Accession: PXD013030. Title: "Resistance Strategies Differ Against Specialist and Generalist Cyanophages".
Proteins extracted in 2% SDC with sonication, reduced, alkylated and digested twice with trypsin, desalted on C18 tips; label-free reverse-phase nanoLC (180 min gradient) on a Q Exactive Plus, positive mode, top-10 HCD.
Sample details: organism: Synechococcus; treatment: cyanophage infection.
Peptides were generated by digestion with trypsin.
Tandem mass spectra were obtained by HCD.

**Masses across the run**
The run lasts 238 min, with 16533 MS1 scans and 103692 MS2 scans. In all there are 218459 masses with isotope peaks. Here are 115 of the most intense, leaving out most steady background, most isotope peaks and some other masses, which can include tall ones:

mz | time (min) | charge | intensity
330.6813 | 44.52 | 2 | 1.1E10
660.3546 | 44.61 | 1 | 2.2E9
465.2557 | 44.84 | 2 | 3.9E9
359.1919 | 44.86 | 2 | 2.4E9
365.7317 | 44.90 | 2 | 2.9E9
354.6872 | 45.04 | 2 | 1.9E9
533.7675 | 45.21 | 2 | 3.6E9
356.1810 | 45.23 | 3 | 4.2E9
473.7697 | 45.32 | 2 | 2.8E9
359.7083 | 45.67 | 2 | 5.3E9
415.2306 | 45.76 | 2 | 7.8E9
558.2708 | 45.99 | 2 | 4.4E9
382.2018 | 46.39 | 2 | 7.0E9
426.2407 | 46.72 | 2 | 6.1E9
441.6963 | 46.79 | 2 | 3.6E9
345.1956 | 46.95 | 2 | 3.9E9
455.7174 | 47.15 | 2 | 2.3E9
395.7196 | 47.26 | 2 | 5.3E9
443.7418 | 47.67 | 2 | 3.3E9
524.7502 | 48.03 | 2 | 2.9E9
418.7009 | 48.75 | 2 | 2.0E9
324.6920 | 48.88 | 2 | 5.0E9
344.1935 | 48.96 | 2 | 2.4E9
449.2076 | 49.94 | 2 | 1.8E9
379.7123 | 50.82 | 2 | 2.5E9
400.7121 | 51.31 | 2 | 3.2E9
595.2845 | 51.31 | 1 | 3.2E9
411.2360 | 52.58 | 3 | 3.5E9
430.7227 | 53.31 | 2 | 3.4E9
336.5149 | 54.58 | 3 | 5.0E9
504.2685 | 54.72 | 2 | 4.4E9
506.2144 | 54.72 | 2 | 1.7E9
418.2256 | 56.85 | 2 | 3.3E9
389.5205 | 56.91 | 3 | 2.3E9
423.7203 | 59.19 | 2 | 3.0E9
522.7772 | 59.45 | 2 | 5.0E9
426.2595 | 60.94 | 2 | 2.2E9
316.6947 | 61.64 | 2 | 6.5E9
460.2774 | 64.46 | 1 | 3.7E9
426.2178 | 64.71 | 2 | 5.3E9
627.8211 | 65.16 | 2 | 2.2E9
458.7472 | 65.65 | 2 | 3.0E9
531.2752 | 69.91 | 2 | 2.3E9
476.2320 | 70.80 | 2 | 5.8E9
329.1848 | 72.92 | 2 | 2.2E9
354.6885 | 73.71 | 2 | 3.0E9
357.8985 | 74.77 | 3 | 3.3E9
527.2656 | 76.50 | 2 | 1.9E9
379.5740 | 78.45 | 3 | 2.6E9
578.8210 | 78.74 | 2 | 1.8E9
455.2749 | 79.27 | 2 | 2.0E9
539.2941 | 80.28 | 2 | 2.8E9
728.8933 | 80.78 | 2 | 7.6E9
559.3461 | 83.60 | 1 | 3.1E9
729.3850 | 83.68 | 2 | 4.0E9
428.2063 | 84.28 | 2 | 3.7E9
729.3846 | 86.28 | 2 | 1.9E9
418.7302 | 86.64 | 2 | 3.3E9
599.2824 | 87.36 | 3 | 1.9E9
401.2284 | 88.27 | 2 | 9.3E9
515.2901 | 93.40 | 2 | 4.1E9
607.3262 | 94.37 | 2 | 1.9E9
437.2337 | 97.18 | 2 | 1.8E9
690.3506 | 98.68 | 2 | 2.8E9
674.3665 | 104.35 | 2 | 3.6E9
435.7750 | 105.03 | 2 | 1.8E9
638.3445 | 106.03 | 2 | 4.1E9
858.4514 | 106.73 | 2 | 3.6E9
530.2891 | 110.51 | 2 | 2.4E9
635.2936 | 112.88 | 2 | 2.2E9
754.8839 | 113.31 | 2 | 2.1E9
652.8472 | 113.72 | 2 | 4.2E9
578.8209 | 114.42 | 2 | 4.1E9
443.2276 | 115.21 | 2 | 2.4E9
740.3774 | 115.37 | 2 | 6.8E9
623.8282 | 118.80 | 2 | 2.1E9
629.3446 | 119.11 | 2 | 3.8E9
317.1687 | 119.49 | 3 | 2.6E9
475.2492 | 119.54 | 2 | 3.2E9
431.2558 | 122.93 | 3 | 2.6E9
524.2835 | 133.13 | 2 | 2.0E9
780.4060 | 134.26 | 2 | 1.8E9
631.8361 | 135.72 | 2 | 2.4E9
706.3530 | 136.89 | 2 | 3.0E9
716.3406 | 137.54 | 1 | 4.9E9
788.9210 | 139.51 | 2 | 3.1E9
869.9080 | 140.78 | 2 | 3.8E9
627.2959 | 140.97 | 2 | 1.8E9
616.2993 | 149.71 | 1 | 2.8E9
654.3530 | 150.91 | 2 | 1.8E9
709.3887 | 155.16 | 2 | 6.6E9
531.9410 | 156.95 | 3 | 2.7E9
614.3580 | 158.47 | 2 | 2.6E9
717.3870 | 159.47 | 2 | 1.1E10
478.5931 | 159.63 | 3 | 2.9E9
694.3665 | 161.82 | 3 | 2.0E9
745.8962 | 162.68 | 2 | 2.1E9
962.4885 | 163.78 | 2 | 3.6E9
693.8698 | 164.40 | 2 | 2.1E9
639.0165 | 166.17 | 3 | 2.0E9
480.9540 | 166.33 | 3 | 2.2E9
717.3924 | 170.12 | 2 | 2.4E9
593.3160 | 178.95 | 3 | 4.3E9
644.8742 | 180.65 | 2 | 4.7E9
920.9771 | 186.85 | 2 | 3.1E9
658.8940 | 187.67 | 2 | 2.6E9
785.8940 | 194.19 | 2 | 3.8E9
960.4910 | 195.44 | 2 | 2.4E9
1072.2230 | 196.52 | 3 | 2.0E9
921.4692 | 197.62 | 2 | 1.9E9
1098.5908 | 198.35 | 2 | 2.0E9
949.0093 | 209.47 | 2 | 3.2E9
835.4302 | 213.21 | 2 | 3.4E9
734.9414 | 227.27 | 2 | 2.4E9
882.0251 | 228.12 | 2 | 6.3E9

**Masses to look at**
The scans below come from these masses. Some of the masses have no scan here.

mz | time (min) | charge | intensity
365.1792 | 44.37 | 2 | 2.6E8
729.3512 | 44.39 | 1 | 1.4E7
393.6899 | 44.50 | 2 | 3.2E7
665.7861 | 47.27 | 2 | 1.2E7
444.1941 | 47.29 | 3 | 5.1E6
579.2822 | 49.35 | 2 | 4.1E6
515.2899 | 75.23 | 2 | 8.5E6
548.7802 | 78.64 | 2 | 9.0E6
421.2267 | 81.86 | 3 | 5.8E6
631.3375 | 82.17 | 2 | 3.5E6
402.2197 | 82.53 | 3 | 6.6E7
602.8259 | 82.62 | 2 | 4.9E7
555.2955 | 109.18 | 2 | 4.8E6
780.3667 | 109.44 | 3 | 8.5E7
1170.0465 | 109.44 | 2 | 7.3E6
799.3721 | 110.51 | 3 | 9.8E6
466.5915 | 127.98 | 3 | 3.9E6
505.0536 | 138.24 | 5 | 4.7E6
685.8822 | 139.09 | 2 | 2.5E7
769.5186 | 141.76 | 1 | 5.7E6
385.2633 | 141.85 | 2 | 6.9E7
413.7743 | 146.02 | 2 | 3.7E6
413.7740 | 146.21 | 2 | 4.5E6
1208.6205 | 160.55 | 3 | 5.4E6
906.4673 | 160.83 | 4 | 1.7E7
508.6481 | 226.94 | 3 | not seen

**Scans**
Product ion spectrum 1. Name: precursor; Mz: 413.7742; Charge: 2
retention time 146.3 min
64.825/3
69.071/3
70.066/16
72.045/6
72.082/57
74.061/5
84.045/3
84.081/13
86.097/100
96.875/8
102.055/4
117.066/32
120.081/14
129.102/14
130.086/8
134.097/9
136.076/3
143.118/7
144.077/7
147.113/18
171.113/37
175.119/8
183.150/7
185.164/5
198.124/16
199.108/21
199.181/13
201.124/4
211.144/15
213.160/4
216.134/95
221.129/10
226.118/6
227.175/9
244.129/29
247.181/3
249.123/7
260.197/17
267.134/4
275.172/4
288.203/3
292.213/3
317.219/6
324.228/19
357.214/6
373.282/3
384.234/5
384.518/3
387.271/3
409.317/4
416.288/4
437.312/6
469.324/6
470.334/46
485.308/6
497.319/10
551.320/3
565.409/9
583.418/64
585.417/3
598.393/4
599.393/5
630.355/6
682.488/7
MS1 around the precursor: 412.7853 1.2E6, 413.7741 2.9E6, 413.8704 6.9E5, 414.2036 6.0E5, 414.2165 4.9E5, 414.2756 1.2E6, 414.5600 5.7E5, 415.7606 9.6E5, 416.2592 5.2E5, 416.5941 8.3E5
Peaks accounted for:
- 147.113: y1
- 260.197: y2
- 373.282: y3
- 470.334: y4
- 583.418: y5
- 292.213: y5++
- 682.488: y6
- 244.129: b2
- 357.214: b3
- 129.102: y1-H2O
- 130.086: y1-NH3
- 226.118: b2-H2O
- 117.066: a1
- 216.134: a2
- 183.150: internal-LP-CO
- 185.164: internal-VL-CO
- 199.181: internal-LL-CO
- 211.144: internal-LP
- 213.160: internal-VL
- 227.175: internal-LL
- 324.228: internal-LPL
- 437.312: internal-LPLL
- 70.066: immonium P
- 72.082: immonium V
- 84.081: immonium K-NH3
- 86.097: immonium L/I
Ranking:
1. (cam)-SVLPLLK, 0.80
2. another sequence or form, 0.20

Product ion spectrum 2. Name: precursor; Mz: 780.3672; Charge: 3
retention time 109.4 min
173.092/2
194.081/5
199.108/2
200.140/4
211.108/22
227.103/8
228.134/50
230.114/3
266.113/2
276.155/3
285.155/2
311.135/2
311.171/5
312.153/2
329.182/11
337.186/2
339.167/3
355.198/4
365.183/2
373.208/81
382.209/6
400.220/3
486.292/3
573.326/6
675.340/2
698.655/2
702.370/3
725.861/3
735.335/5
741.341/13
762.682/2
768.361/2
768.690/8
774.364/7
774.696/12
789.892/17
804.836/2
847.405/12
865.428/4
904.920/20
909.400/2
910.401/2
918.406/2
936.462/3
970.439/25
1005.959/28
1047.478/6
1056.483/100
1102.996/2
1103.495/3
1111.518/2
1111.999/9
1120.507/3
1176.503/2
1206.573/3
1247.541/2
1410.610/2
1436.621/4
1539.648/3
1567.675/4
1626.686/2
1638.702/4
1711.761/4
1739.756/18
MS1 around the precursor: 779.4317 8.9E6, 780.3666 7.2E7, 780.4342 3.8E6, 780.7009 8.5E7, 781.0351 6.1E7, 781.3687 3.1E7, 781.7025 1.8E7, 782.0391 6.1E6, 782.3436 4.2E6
Peaks accounted for:
- 276.155: y2
- 373.208: y3
- 486.292: y4
- 573.326: y5
- 702.370: y6
- 865.428: y7
- 936.462: y8
- 675.340: y11++
- 725.861: y12++
- 789.892: y14++
- 847.405: y15++
- 904.920: y16++
- 970.439: y17++
- 1005.959: y18++
- 1056.483: y19++
- 1120.507: y20++
- 228.134: b2
- 329.182: b3
- 400.220: b4
- 355.198: y3-H2O
- 1047.478: y19-H2O++
- 1111.999: y20-NH3++
- 211.108: b2-NH3
- 311.171: b3-H2O
- 312.153: b3-NH3
- 382.209: b4-H2O
- 200.140: a2
- 774.364: parent-H2O+++
- 774.696: parent-NH3+++
- 173.092: internal-TA
- 199.108: internal-PE-CO
- 227.103: internal-PE
- 230.114: internal-QT
Ranking:
1. VQTAMDDGATRQEAYESIPEK, 0.99

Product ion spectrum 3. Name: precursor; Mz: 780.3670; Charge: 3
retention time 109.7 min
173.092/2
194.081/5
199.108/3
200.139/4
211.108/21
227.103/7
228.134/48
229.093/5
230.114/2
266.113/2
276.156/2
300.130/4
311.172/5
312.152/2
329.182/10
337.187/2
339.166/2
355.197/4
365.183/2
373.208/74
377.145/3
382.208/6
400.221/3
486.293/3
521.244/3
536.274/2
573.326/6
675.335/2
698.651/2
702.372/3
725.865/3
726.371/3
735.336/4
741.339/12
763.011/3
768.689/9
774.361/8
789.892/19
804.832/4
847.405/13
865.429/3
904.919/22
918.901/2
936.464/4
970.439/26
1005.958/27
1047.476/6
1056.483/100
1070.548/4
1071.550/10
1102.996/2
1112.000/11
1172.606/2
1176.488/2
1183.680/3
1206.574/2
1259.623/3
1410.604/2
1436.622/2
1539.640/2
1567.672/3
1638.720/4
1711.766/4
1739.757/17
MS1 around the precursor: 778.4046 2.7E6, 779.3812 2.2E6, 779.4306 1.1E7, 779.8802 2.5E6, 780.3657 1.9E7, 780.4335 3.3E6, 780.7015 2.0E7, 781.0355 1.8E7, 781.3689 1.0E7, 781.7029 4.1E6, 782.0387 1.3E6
Same precursor as scan 2 and at about the same time. Recurring here: scan 2's y11++, y12++, y14++, y15++, y16++, y17++, y18++ and y19++.
Peaks accounted for:
- 276.156: y2
- 373.208: y3
- 486.293: y4
- 573.326: y5
- 702.372: y6
- 865.429: y7
- 936.464: y8
- 675.335: y11++
- 725.865: y12++
- 789.892: y14++
- 847.405: y15++
- 904.919: y16++
- 970.439: y17++
- 1005.958: y18++
- 1056.483: y19++
- 228.134: b2
- 329.182: b3
- 400.221: b4
- 355.197: y3-H2O
- 1047.476: y19-H2O++
- 1112.000: y20-NH3++
- 211.108: b2-NH3
- 311.172: b3-H2O
- 312.152: b3-NH3
- 382.208: b4-H2O
- 200.139: a2
- 774.361: parent-H2O+++
- 173.092: internal-TA
- 199.108: internal-PE-CO
- 227.103: internal-PE
- 230.114: internal-QT
- 726.371: y12++ isotope
Ranking:
1. VQTAMDDGATRQEAYESIPEK, 0.99

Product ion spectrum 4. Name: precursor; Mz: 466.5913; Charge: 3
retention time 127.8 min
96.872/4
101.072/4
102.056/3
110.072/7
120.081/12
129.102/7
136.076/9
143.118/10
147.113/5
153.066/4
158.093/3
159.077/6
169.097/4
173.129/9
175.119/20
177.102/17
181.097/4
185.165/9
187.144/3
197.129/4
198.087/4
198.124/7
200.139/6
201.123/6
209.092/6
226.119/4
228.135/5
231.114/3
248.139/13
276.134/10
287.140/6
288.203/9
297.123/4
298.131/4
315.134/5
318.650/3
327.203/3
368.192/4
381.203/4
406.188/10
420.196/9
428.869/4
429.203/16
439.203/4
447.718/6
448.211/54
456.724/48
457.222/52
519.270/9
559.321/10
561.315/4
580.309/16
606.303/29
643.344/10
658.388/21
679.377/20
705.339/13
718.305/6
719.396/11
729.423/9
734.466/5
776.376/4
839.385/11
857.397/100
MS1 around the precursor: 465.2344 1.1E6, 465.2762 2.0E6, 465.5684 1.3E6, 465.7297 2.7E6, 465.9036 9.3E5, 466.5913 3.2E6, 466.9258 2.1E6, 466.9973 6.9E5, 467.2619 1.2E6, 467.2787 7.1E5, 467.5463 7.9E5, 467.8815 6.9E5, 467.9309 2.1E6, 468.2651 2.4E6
Peaks accounted for:
- 175.119: y1
- 406.188: y3
- 519.270: y4
- 606.303: y5
- 580.309: b6
- 679.377: b7
- 158.093: y1-NH3
Ranking:
1. KPDPAAVLSLC(cam)AR, 0.99

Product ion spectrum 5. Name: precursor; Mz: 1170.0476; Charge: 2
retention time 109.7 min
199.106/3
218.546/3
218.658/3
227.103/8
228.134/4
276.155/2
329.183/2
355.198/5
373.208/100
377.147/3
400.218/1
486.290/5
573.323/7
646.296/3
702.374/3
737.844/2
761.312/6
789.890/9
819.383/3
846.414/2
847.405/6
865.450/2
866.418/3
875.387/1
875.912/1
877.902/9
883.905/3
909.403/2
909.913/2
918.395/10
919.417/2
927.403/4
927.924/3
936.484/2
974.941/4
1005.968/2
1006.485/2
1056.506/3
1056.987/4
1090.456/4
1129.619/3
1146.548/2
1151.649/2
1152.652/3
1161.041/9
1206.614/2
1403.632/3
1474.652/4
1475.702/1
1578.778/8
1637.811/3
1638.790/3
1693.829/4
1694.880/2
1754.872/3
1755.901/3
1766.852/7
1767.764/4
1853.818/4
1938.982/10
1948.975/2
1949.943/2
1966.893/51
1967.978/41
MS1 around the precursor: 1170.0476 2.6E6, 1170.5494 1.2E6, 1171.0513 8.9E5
The same neutral mass as scan 2, at another charge and at about the same time. Shared peaks include that scan's y2, y3, y4, y5, y6, y14++, y15++ and y18++.
Peaks accounted for:
- 276.155: y2
- 373.208: y3
- 486.290: y4
- 573.323: y5
- 702.374: y6
- 936.484: y8
- 1578.778: y14
- 789.890: y14++
- 1693.829: y15
- 847.405: y15++
- 1005.968: y18++
- 228.134: b2
- 329.183: b3
- 400.218: b4
- 646.296: b6
- 761.312: b7
- 1403.632: b13
- 1474.652: b14
- 737.844: b14++
- 1853.818: b17
- 927.403: b17++
- 1966.893: b18
- 355.198: y3-H2O
- 875.387: b16-NH3++
- 918.395: b17-H2O++
- 974.941: b18-H2O++
- 1161.041: parent-H2O++
- 199.106: internal-PE-CO
- 227.103: internal-PE
Ranking:
1. VQTAMDDGATRQEAYESIPEK, 0.99

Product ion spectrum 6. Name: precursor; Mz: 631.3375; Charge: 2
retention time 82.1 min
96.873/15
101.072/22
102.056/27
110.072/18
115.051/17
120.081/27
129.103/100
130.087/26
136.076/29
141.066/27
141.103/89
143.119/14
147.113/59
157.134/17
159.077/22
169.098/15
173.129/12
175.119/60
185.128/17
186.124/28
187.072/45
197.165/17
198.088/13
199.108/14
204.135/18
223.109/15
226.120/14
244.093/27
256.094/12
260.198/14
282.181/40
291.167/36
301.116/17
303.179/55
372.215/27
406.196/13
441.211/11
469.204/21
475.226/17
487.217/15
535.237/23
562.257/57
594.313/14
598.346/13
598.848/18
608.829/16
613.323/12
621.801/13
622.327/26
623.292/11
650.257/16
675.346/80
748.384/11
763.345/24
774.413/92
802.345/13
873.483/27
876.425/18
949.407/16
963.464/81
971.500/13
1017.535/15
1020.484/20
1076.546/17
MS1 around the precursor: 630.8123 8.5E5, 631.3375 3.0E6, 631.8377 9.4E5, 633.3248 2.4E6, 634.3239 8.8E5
Peaks accounted for:
- 147.113: y1
- 291.167: y3
- 406.196: y4
- 535.237: y5
- 650.257: y6
- 763.345: y7
- 876.425: y8
- 963.464: y9
- 1076.546: y10
- 186.124: b1
- 971.500: b8
- 129.103: y1-H2O
- 130.087: y1-NH3
- 282.181: b2-NH3
- 622.327: parent-H2O++
- 102.056: immonium E
Ranking:
1. (cam)-KLSIIDEDGSK, 0.55
2. K(cam)LSIIDEDGSK, 0.35
The doubt is over which residue is modified.

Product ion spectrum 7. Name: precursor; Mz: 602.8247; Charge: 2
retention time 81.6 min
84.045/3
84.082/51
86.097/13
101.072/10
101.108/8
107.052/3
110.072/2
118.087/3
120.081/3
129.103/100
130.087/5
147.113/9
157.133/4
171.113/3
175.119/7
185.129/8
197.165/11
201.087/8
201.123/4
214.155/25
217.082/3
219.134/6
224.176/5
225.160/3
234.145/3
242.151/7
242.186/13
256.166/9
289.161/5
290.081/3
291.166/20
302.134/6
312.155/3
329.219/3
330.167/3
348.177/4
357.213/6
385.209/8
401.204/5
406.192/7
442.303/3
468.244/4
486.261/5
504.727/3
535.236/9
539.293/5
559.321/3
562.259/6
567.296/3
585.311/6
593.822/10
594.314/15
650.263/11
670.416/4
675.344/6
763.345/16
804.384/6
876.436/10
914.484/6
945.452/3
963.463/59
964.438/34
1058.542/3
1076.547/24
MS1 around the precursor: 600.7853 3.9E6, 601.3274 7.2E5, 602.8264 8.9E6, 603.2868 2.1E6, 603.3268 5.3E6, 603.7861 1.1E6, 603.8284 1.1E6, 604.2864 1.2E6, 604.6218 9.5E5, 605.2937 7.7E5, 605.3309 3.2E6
Peaks accounted for:
- 147.113: y1
- 234.145: y2
- 291.166: y3
- 406.192: y4
- 535.236: y5
- 650.263: y6
- 763.345: y7
- 876.436: y8
- 963.463: y9
- 1076.547: y10
- 242.186: b2
- 329.219: b3
- 442.303: b4
- 670.416: b6
- 914.484: b8
- 486.261: b9++
- 1058.542: b10
- 129.103: y1-H2O
- 130.087: y1-NH3
- 945.452: y9-H2O
- 224.176: b2-H2O
- 225.160: b2-NH3
- 101.108: a1
- 593.822: parent-H2O++
- 594.314: parent-NH3++
- 201.123: internal-LS
- 84.045: immonium E-H2O
- 84.082: immonium K-NH3
- 86.097: immonium L/I
Ranking:
1. KLSIIDEDGSK, 0.99

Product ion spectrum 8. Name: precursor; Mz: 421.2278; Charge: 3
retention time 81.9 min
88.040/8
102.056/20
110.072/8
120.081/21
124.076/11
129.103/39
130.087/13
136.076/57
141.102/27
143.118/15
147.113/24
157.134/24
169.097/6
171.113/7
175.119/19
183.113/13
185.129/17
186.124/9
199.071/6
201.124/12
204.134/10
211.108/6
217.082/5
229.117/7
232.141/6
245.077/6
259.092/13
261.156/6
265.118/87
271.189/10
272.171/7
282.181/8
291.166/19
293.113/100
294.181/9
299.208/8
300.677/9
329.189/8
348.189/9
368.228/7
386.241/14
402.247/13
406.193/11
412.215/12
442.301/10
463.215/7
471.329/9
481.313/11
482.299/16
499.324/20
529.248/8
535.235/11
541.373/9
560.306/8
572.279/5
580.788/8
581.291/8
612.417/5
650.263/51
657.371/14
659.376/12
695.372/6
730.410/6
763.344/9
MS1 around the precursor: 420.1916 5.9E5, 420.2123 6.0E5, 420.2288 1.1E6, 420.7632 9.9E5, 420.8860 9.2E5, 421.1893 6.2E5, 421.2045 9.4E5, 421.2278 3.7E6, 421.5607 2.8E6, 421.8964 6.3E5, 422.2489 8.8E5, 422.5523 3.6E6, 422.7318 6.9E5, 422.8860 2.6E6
Relative to scan 7, this peptide measures about 57.03 Da heavier. The peaks in common include that scan's y1, y3, y4, y5, y6 and y7. Shifted by that mass: that scan's b2 to 299.208, b3 to 386.241, b4 to 499.324.
Peaks accounted for:
- 147.113: y1
- 291.166: y3
- 406.193: y4
- 535.235: y5
- 650.263: y6
- 763.344: y7
- 186.124: b1
- 299.208: b2
- 386.241: b3
- 499.324: b4
- 129.103: y1-H2O
- 130.087: y1-NH3
- 282.181: b2-NH3
- 141.102: b2-H2O++
- 368.228: b3-H2O
- 481.313: b4-H2O
- 482.299: b4-NH3
- 471.329: a4
- 88.040: immonium D
- 102.056: immonium E
Ranking:
1. (cam)-KLSIIDEDGSK, 0.75
2. K(cam)LSIIDEDGSK, 0.15
The doubt is over which residue is modified.

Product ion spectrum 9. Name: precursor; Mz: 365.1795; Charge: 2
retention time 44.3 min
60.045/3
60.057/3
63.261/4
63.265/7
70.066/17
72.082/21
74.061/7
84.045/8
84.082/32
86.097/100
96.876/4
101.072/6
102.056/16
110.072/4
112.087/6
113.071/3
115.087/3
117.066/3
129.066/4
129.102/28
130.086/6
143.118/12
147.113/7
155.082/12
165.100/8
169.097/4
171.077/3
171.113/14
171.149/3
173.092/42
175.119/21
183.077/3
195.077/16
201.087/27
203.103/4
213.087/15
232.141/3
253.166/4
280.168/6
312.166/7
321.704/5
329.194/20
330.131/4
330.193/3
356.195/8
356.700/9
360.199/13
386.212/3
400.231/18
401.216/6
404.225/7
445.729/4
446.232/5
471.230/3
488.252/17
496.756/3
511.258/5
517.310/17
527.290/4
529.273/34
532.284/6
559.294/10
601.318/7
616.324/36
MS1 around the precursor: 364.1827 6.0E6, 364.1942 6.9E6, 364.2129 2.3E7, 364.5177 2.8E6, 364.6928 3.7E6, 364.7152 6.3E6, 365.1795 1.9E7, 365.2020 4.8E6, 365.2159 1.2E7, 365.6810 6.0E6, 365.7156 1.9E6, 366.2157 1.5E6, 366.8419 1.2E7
Peaks accounted for:
- 175.119: y1
- 232.141: y2
- 329.194: y3
- 400.231: y4
- 529.273: y5
- 201.087: b2
- 330.131: b3
- 312.166: y3-NH3
- 511.258: y5-H2O
- 183.077: b2-H2O
- 173.092: a2
- 70.066: immonium P
- 84.045: immonium E-H2O
- 102.056: immonium E
- 112.087: immonium R-NH3
Ranking:
1. AEEAPGR, 0.99

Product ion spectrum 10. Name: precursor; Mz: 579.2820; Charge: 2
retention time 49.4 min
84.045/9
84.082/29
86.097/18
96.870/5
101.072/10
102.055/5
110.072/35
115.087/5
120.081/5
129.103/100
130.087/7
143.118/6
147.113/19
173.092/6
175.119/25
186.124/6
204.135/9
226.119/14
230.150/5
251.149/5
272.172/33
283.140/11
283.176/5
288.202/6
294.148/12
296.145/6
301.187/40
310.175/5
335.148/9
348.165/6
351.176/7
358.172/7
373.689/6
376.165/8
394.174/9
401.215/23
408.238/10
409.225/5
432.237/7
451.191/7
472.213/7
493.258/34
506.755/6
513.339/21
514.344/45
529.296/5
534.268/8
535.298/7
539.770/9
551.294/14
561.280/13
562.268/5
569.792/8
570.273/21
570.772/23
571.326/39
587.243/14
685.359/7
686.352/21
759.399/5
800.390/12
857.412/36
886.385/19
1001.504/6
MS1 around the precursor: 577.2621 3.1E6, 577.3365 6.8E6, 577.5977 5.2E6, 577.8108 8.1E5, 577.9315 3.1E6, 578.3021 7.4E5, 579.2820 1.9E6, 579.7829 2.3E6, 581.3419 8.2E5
Peaks accounted for:
- 175.119: y1
- 401.215: y3
- 571.326: y5
- 686.352: y6
- 800.390: y7
- 857.412: y8
- 493.258: y9++
- 358.172: b4
- 472.213: b5
- 587.243: b6
- 283.140: b3-H2O
- 570.273: parent-H2O++
- 570.772: parent-NH3++
- 84.045: immonium E-H2O
- 84.082: immonium K-NH3
- 86.097: immonium L/I
- 102.055: immonium E
Ranking:
1. GDKGNN(deam)GLPER, 0.98

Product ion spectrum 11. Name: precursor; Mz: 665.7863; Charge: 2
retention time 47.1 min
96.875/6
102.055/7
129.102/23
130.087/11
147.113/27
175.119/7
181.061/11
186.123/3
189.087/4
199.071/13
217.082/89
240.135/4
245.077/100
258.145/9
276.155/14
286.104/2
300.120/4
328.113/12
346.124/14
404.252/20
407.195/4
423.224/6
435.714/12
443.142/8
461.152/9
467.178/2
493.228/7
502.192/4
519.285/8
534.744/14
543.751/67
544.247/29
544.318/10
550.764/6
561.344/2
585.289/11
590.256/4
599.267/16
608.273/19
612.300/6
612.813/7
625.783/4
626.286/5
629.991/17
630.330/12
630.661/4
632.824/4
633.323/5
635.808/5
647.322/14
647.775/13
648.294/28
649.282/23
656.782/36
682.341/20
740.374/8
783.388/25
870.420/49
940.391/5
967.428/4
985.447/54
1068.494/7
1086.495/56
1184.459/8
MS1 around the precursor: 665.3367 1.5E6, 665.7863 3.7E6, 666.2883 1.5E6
Peaks accounted for:
- 147.113: y1
- 276.155: y2
- 404.252: y3
- 682.341: y5
- 783.388: y6
- 870.420: y7
- 435.714: y7++
- 985.447: y8
- 493.228: y8++
- 1086.495: y9
- 543.751: y9++
- 608.273: y10++
- 245.077: b2
- 346.124: b3
- 461.152: b4
- 1184.459: b10
- 129.102: y1-H2O
- 130.087: y1-NH3
- 258.145: y2-H2O
- 967.428: y8-H2O
- 1068.494: y9-H2O
- 534.744: y9-H2O++
- 599.267: y10-H2O++
- 328.113: b3-H2O
- 443.142: b4-H2O
- 217.082: a2
- 656.782: parent-H2O++
- 189.087: internal-ST
- 407.195: internal-YDK
- 467.178: internal-DSTY
- 102.055: immonium E
Ranking:
1. DETDSTYDKEK, 0.99

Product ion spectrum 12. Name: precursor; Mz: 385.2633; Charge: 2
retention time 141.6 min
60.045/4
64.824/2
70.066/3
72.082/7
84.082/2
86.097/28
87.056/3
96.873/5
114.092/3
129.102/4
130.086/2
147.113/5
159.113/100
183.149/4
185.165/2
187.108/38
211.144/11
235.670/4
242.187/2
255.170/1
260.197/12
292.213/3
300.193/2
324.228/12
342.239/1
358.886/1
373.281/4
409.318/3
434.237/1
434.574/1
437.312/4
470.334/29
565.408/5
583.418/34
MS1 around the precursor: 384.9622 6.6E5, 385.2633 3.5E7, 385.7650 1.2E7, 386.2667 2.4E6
Peaks accounted for:
- 147.113: y1
- 260.197: y2
- 373.281: y3
- 470.334: y4
- 235.670: y4++
- 583.418: y5
- 292.213: y5++
- 187.108: b2
- 300.193: b3
- 129.102: y1-H2O
- 130.086: y1-NH3
- 242.187: y2-H2O
- 60.045: a1
- 159.113: a2
- 183.149: internal-LP-CO
- 211.144: internal-LP
- 324.228: internal-LPL
- 437.312: internal-LPLL
- 70.066: immonium P
- 72.082: immonium V
- 84.082: immonium K-NH3
- 86.097: immonium L/I
Ranking:
1. SVLPLLK, 0.99

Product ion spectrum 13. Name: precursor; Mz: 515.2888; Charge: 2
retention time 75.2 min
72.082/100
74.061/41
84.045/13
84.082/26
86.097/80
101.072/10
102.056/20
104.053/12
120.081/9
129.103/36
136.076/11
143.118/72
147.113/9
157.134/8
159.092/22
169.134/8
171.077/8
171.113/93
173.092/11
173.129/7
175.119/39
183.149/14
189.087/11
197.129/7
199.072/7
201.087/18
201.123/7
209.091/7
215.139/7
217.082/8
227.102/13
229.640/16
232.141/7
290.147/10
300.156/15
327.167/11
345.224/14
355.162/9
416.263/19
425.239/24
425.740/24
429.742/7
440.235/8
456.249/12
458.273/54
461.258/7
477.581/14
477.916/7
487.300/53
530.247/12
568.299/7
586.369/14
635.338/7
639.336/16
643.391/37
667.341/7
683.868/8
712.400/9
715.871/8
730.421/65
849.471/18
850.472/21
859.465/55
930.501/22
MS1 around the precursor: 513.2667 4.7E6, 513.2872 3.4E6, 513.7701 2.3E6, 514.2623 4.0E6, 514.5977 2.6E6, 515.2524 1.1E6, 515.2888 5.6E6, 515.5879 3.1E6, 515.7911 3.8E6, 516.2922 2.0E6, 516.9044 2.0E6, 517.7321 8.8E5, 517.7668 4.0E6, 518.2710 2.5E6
Peaks accounted for:
- 175.119: y1
- 345.224: y3
- 416.263: y4
- 487.300: y5
- 586.369: y6
- 643.391: y7
- 730.421: y8
- 859.465: y9
- 930.501: y10
- 171.113: b2
- 300.156: b3
- 667.341: b8-H2O
- 143.118: a2
- 173.092: internal-AE-CO
- 189.087: internal-ES-CO
- 199.072: internal-ES-H2O
- 201.087: internal-AE
- 217.082: internal-ES
- 72.082: immonium V
- 84.045: immonium E-H2O
- 86.097: immonium L/I
- 102.056: immonium E
Ranking:
1. VAESGVAAGIR, 0.99

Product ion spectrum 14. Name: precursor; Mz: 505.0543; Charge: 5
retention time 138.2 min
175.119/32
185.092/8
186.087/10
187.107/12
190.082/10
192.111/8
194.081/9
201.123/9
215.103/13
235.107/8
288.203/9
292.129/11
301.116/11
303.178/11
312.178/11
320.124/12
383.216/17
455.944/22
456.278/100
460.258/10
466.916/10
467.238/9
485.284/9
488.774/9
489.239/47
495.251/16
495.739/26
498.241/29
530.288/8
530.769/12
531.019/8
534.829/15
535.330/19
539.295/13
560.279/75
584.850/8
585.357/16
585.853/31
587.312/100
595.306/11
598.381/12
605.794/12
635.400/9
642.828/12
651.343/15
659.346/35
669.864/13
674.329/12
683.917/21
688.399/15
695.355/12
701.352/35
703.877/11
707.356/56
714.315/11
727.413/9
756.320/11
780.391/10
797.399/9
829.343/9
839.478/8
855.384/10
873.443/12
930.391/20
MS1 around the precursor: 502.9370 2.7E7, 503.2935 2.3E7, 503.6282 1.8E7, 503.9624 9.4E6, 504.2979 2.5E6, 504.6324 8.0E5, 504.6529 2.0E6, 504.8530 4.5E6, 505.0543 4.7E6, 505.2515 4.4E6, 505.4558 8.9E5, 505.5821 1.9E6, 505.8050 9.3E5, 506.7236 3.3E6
Peaks accounted for:
- 175.119: y1
- 312.178: y2
- 383.216: y3
- 192.111: y3++
- 498.241: y4
- 714.315: y6
- 829.343: y7
- 930.391: y8
- 707.356: y18+++
- 215.103: b2
- 187.107: a2
Ranking:
1. VDGQPLRIPFDHTLTDSEDAHR selected as M+2, 0.90

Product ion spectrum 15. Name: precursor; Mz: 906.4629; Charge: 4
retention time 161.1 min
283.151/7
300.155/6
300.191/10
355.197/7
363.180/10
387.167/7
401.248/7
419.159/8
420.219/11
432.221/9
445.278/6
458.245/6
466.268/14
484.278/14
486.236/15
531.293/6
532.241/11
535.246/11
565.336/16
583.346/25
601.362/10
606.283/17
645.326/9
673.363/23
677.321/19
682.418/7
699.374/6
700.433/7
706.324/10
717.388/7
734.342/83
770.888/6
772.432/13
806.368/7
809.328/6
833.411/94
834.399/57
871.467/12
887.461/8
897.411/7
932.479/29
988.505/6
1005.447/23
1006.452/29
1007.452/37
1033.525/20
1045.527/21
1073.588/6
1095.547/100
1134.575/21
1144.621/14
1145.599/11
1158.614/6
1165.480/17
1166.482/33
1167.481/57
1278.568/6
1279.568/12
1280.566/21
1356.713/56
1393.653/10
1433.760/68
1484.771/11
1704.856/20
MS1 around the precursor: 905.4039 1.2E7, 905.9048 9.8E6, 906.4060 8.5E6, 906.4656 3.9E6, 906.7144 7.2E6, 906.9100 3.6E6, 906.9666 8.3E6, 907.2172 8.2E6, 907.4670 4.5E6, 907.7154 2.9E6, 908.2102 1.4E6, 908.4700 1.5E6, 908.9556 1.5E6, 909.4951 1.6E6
Peaks accounted for:
- 432.221: y3
- 673.363: y6
- 772.432: y7
- 887.461: y8
- 988.505: y9
- 1045.527: y10
- 1158.614: y11
- 1356.713: y13
- 1484.771: y14
- 1704.856: y16
- 486.236: b5-H2O
Ranking:
1. FVQ(deam)AGSEVSALLGRM(ox)PSAVGYQPTLGTDVGALQER selected as M+1, 0.50
2. FVQAGSEVSALLGRM(ox)PSAVGYQPTLGTDVGALQER selected as M+2, 0.35
3. another sequence or form, 0.15
Either deamidation, or the instrument picked a heavier isotope.

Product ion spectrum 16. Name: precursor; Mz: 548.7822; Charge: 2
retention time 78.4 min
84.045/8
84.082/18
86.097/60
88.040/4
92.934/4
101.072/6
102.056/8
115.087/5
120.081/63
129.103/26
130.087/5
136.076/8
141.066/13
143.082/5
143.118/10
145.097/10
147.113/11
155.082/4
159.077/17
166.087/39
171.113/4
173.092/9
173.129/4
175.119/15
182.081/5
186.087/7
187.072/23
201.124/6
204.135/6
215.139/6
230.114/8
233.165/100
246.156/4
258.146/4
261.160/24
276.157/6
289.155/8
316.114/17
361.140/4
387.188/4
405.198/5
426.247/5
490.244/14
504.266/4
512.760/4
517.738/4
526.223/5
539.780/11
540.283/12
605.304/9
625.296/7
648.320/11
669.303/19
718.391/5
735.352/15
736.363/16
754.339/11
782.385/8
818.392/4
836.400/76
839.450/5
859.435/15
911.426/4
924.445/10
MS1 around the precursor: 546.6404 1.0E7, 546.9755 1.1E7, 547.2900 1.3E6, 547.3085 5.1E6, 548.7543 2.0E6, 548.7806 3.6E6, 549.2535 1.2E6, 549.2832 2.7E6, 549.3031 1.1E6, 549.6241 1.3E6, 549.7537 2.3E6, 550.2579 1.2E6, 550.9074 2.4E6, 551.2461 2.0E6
Peaks accounted for:
- 147.113: y1
- 276.157: y2
- 405.198: y3
- 504.266: y4
- 648.320: y6
- 735.352: y7
- 836.400: y8
- 261.160: b2
- 129.103: y1-H2O
- 130.087: y1-NH3
- 258.146: y2-H2O
- 387.188: y3-H2O
- 818.392: y8-H2O
- 233.165: a2
- 539.780: parent-H2O++
- 215.139: internal-IT
- 84.045: immonium E-H2O
- 84.082: immonium K-NH3
- 86.097: immonium L/I
- 102.056: immonium E
- 120.081: immonium F
- 540.283: parent-H2O++ isotope
Ranking:
1. FITSGSVEEK, 0.99

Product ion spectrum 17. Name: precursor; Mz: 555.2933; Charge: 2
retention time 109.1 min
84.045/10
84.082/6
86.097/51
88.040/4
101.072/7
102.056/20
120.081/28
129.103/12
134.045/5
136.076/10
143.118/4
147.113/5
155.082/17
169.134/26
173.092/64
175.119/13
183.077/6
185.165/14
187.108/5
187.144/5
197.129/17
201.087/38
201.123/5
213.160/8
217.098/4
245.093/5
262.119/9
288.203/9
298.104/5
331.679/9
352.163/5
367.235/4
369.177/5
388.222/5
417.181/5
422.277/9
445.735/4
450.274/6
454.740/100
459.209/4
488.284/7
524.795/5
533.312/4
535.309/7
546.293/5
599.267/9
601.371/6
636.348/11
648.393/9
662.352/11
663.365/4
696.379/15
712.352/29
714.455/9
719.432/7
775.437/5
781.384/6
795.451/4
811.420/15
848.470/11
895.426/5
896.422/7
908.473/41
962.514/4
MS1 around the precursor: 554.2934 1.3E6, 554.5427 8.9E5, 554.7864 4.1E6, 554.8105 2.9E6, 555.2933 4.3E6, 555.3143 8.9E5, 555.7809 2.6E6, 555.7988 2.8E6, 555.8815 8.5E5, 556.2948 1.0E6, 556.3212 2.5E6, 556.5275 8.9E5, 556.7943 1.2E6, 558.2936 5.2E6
Peaks accounted for:
- 147.113: y1
- 535.309: y5
- 648.393: y6
- 719.432: y7
- 848.470: y8
- 962.514: y9
- 262.119: b2
- 129.103: y1-H2O
- 245.093: b2-NH3
- 546.293: parent-H2O++
- 84.045: immonium E-H2O
- 84.082: immonium K-NH3
- 86.097: immonium L/I
- 102.056: immonium E
- 120.081: immonium F
Ranking:
1. FNEALSSTLK, 0.90

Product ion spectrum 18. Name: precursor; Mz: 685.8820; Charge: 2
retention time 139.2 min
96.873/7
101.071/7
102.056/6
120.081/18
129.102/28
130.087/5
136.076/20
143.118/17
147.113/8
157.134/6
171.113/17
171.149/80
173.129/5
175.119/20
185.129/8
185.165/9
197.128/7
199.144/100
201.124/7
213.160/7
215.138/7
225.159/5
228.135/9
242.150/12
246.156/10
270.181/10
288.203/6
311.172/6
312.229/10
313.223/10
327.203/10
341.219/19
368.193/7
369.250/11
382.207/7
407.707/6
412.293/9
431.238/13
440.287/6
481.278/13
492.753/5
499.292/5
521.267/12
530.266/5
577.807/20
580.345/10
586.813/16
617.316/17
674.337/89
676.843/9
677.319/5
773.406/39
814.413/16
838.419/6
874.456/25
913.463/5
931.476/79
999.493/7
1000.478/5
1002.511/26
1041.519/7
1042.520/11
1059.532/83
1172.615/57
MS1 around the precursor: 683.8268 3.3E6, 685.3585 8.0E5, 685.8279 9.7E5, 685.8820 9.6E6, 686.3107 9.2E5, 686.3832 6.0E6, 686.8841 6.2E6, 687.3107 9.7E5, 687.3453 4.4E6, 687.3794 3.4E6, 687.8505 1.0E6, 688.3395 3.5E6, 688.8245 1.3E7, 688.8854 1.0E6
Peaks accounted for:
- 175.119: y1
- 246.156: y2
- 431.238: y4
- 617.316: y5
- 674.337: y6
- 773.406: y7
- 874.456: y8
- 931.476: y9
- 1002.511: y10
- 1059.532: y11
- 530.266: y11++
- 1172.615: y12
- 586.813: y12++
- 199.144: b2
- 312.229: b3
- 369.250: b4
- 440.287: b5
- 913.463: y9-H2O
- 492.753: y10-H2O++
- 1041.519: y11-H2O
- 521.267: y11-H2O++
- 577.807: y12-H2O++
- 580.345: b7-H2O
- 171.149: a2
- 412.293: a5
- 143.118: internal-LG-CO
- 171.113: internal-LG
- 173.129: internal-TV-CO
- 185.165: internal-VL-CO
- 201.124: internal-TV
- 213.160: internal-VL
- 242.150: internal-LGA
- 270.181: internal-VLG
- 341.219: internal-VLGA
Ranking:
1. VVLGAGTVGWNAAR, 0.99

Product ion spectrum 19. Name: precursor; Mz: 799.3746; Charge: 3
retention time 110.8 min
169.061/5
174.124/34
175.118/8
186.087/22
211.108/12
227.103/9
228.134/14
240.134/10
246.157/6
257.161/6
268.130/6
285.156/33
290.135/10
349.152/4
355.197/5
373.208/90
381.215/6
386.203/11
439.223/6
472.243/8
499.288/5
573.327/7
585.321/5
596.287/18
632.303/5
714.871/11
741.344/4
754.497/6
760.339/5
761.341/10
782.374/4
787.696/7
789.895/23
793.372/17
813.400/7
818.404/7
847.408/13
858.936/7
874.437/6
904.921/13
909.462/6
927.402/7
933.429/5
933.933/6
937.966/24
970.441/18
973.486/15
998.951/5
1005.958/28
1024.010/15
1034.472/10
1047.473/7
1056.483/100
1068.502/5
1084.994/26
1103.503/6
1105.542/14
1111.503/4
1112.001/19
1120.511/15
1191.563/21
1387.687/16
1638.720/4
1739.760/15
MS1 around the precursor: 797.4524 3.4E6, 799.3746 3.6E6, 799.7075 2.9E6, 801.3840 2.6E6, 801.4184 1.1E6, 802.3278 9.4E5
Peaks accounted for: -
Ranking: none found

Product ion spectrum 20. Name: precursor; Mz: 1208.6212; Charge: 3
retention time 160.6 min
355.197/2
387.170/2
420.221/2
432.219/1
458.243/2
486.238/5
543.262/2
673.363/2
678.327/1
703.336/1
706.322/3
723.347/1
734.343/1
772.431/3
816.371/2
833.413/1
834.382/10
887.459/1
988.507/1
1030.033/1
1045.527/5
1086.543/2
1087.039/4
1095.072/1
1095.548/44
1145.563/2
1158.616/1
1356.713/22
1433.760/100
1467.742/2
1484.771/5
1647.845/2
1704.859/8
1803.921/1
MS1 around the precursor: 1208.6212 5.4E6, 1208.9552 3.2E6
Peaks accounted for:
- 432.219: y3
- 673.363: y6
- 772.431: y7
- 887.459: y8
- 988.507: y9
- 1045.527: y10
- 1158.616: y11
- 1356.713: y13
- 1484.771: y14
- 1647.845: y15
- 1704.859: y16
- 1803.921: y17
- 1030.033: y20++
- 1467.742: y14-NH3
- 486.238: b5-NH3
- 355.197: internal-PSAV
Ranking:
1. FVQAGSEVSALLGRM(ox)PSAVGYQPTLGTDVGALQER selected as M+3, 0.85
2. another sequence or form, 0.15

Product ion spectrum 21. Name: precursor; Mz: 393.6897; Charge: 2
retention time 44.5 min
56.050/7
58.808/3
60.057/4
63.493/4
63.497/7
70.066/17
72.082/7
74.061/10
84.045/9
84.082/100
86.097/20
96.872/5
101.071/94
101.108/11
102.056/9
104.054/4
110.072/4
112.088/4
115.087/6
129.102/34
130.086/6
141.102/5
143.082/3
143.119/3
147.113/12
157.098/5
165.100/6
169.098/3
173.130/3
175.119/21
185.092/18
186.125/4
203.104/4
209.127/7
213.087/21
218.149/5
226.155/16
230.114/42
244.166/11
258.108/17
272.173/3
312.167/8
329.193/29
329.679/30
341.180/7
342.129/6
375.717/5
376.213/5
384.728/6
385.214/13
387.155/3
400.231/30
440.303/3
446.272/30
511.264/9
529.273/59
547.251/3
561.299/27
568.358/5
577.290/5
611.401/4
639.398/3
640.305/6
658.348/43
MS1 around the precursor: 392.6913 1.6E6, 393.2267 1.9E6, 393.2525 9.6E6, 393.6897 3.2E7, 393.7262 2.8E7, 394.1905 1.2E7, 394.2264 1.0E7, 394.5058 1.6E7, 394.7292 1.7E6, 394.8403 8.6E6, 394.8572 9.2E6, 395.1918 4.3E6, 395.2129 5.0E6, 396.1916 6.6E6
Relative to scan 9, this peptide measures about 57.02 Da heavier. Shared peaks include scan 9's y1, y3, y4 and y5. Moved by the same mass: that scan's b2 to 258.108, b3 to 387.155.
Peaks accounted for:
- 175.119: y1
- 329.193: y3
- 400.231: y4
- 529.273: y5
- 258.108: b2
- 387.155: b3
- 312.167: y3-NH3
- 511.264: y5-H2O
- 640.305: y6-H2O
- 101.071: a1
- 230.114: a2
- 70.066: immonium P
- 84.045: immonium E-H2O
- 102.056: immonium E
- 112.088: immonium R-NH3
Ranking:
1. (cam)-AEEAPGR, 0.55
2. another sequence or form, 0.45

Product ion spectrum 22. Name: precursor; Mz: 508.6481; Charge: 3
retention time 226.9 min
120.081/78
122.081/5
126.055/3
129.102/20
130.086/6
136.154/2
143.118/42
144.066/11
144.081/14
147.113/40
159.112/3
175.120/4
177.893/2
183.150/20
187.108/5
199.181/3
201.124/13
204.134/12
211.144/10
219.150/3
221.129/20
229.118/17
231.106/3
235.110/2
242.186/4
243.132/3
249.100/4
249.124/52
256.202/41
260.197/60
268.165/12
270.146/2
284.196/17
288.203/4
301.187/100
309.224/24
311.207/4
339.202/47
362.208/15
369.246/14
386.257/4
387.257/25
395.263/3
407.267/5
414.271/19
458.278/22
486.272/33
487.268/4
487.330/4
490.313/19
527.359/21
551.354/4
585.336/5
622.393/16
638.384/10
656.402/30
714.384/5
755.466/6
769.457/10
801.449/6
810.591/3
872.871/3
Peaks accounted for:
- 147.113: y1
- 204.134: y2
- 301.187: y3
- 414.271: y4
- 527.359: y5
- 656.402: y6
- 755.466: y7
- 284.196: b2
- 551.354: b5
- 622.393: b6
- 769.457: b7
- 129.102: y1-H2O
- 130.086: y1-NH3
- 187.108: y2-NH3
- 638.384: y6-H2O
- 143.118: a1
- 256.202: a2
- 183.150: internal-IP-CO
- 201.124: internal-VE-CO
- 211.144: internal-IP
- 229.118: internal-VE
- 243.132: internal-EI
- 268.165: internal-PIG
- 339.202: internal-PIGA
- 486.272: internal-PIGAF
- 585.336: internal-PIGAFV
- 120.081: immonium F
Ranking:
1. (cam)-IIPIGAFVEILPGK, 0.70
2. another sequence or form, 0.30

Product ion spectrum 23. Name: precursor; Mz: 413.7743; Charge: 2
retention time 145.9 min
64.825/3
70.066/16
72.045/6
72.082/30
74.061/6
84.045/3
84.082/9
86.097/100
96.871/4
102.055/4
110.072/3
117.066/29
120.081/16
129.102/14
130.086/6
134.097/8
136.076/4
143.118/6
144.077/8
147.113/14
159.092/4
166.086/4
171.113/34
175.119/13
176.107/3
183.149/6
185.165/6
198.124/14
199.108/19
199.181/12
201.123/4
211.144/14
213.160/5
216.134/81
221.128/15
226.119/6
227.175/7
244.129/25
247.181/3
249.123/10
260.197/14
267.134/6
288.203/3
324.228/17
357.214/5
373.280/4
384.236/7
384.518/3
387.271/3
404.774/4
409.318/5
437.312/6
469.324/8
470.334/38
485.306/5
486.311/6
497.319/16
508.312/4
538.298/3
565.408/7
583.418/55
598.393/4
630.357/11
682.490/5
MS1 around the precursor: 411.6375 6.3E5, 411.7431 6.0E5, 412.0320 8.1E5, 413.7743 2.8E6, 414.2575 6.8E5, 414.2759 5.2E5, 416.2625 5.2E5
Compared with scan 12, the neutral mass is about 57.02 Da heavier. Shared peaks include that scan's y1, y2, y3, y4 and y5. Moved by the same mass: scan 12's b2 to 244.129, b3 to 357.214.
Peaks accounted for:
- 147.113: y1
- 260.197: y2
- 373.280: y3
- 470.334: y4
- 583.418: y5
- 682.490: y6
- 244.129: b2
- 357.214: b3
- 129.102: y1-H2O
- 130.086: y1-NH3
- 226.119: b2-H2O
- 117.066: a1
- 216.134: a2
- 183.149: internal-LP-CO
- 185.165: internal-VL-CO
- 199.181: internal-LL-CO
- 211.144: internal-LP
- 213.160: internal-VL
- 227.175: internal-LL
- 324.228: internal-LPL
- 437.312: internal-LPLL
- 70.066: immonium P
- 72.082: immonium V
- 84.082: immonium K-NH3
- 86.097: immonium L/I
Ranking:
1. (cam)-SVLPLLK, 0.85
2. another sequence or form, 0.15

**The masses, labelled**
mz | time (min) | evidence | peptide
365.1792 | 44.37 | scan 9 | AEEAPGR
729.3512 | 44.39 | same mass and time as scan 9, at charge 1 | AEEAPGR
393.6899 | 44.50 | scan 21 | (cam)-AEEAPGR (uncertain)
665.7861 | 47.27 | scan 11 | DETDSTYDKEK
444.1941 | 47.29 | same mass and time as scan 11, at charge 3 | DETDSTYDKEK
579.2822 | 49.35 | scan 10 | GDKGNN(deam)GLPER
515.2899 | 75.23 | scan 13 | VAESGVAAGIR
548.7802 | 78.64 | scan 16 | FITSGSVEEK
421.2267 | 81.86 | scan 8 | (cam)-KLSIIDEDGSK (site uncertain)
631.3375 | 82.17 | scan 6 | (cam)-KLSIIDEDGSK (site uncertain)
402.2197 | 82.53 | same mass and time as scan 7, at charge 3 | KLSIIDEDGSK
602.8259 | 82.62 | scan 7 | KLSIIDEDGSK
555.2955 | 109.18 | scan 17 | FNEALSSTLK
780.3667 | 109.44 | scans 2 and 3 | VQTAMDDGATRQEAYESIPEK
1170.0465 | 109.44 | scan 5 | VQTAMDDGATRQEAYESIPEK
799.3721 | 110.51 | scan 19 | unknown
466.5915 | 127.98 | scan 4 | KPDPAAVLSLC(cam)AR
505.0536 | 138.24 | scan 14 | VDGQPLRIPFDHTLTDSEDAHR selected as M+2
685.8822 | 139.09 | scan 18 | VVLGAGTVGWNAAR
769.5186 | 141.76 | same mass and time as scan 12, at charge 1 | SVLPLLK
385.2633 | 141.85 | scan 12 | SVLPLLK
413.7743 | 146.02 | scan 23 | (cam)-SVLPLLK
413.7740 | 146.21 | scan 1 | (cam)-SVLPLLK (uncertain)
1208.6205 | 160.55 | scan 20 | FVQAGSEVSALLGRM(ox)PSAVGYQPTLGTDVGALQER selected as M+3
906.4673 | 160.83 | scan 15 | FVQ(deam)AGSEVSALLGRM(ox)PSAVGYQPTLGTDVGALQER selected as M+1 (uncertain)
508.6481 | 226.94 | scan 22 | (cam)-IIPIGAFVEILPGK (uncertain)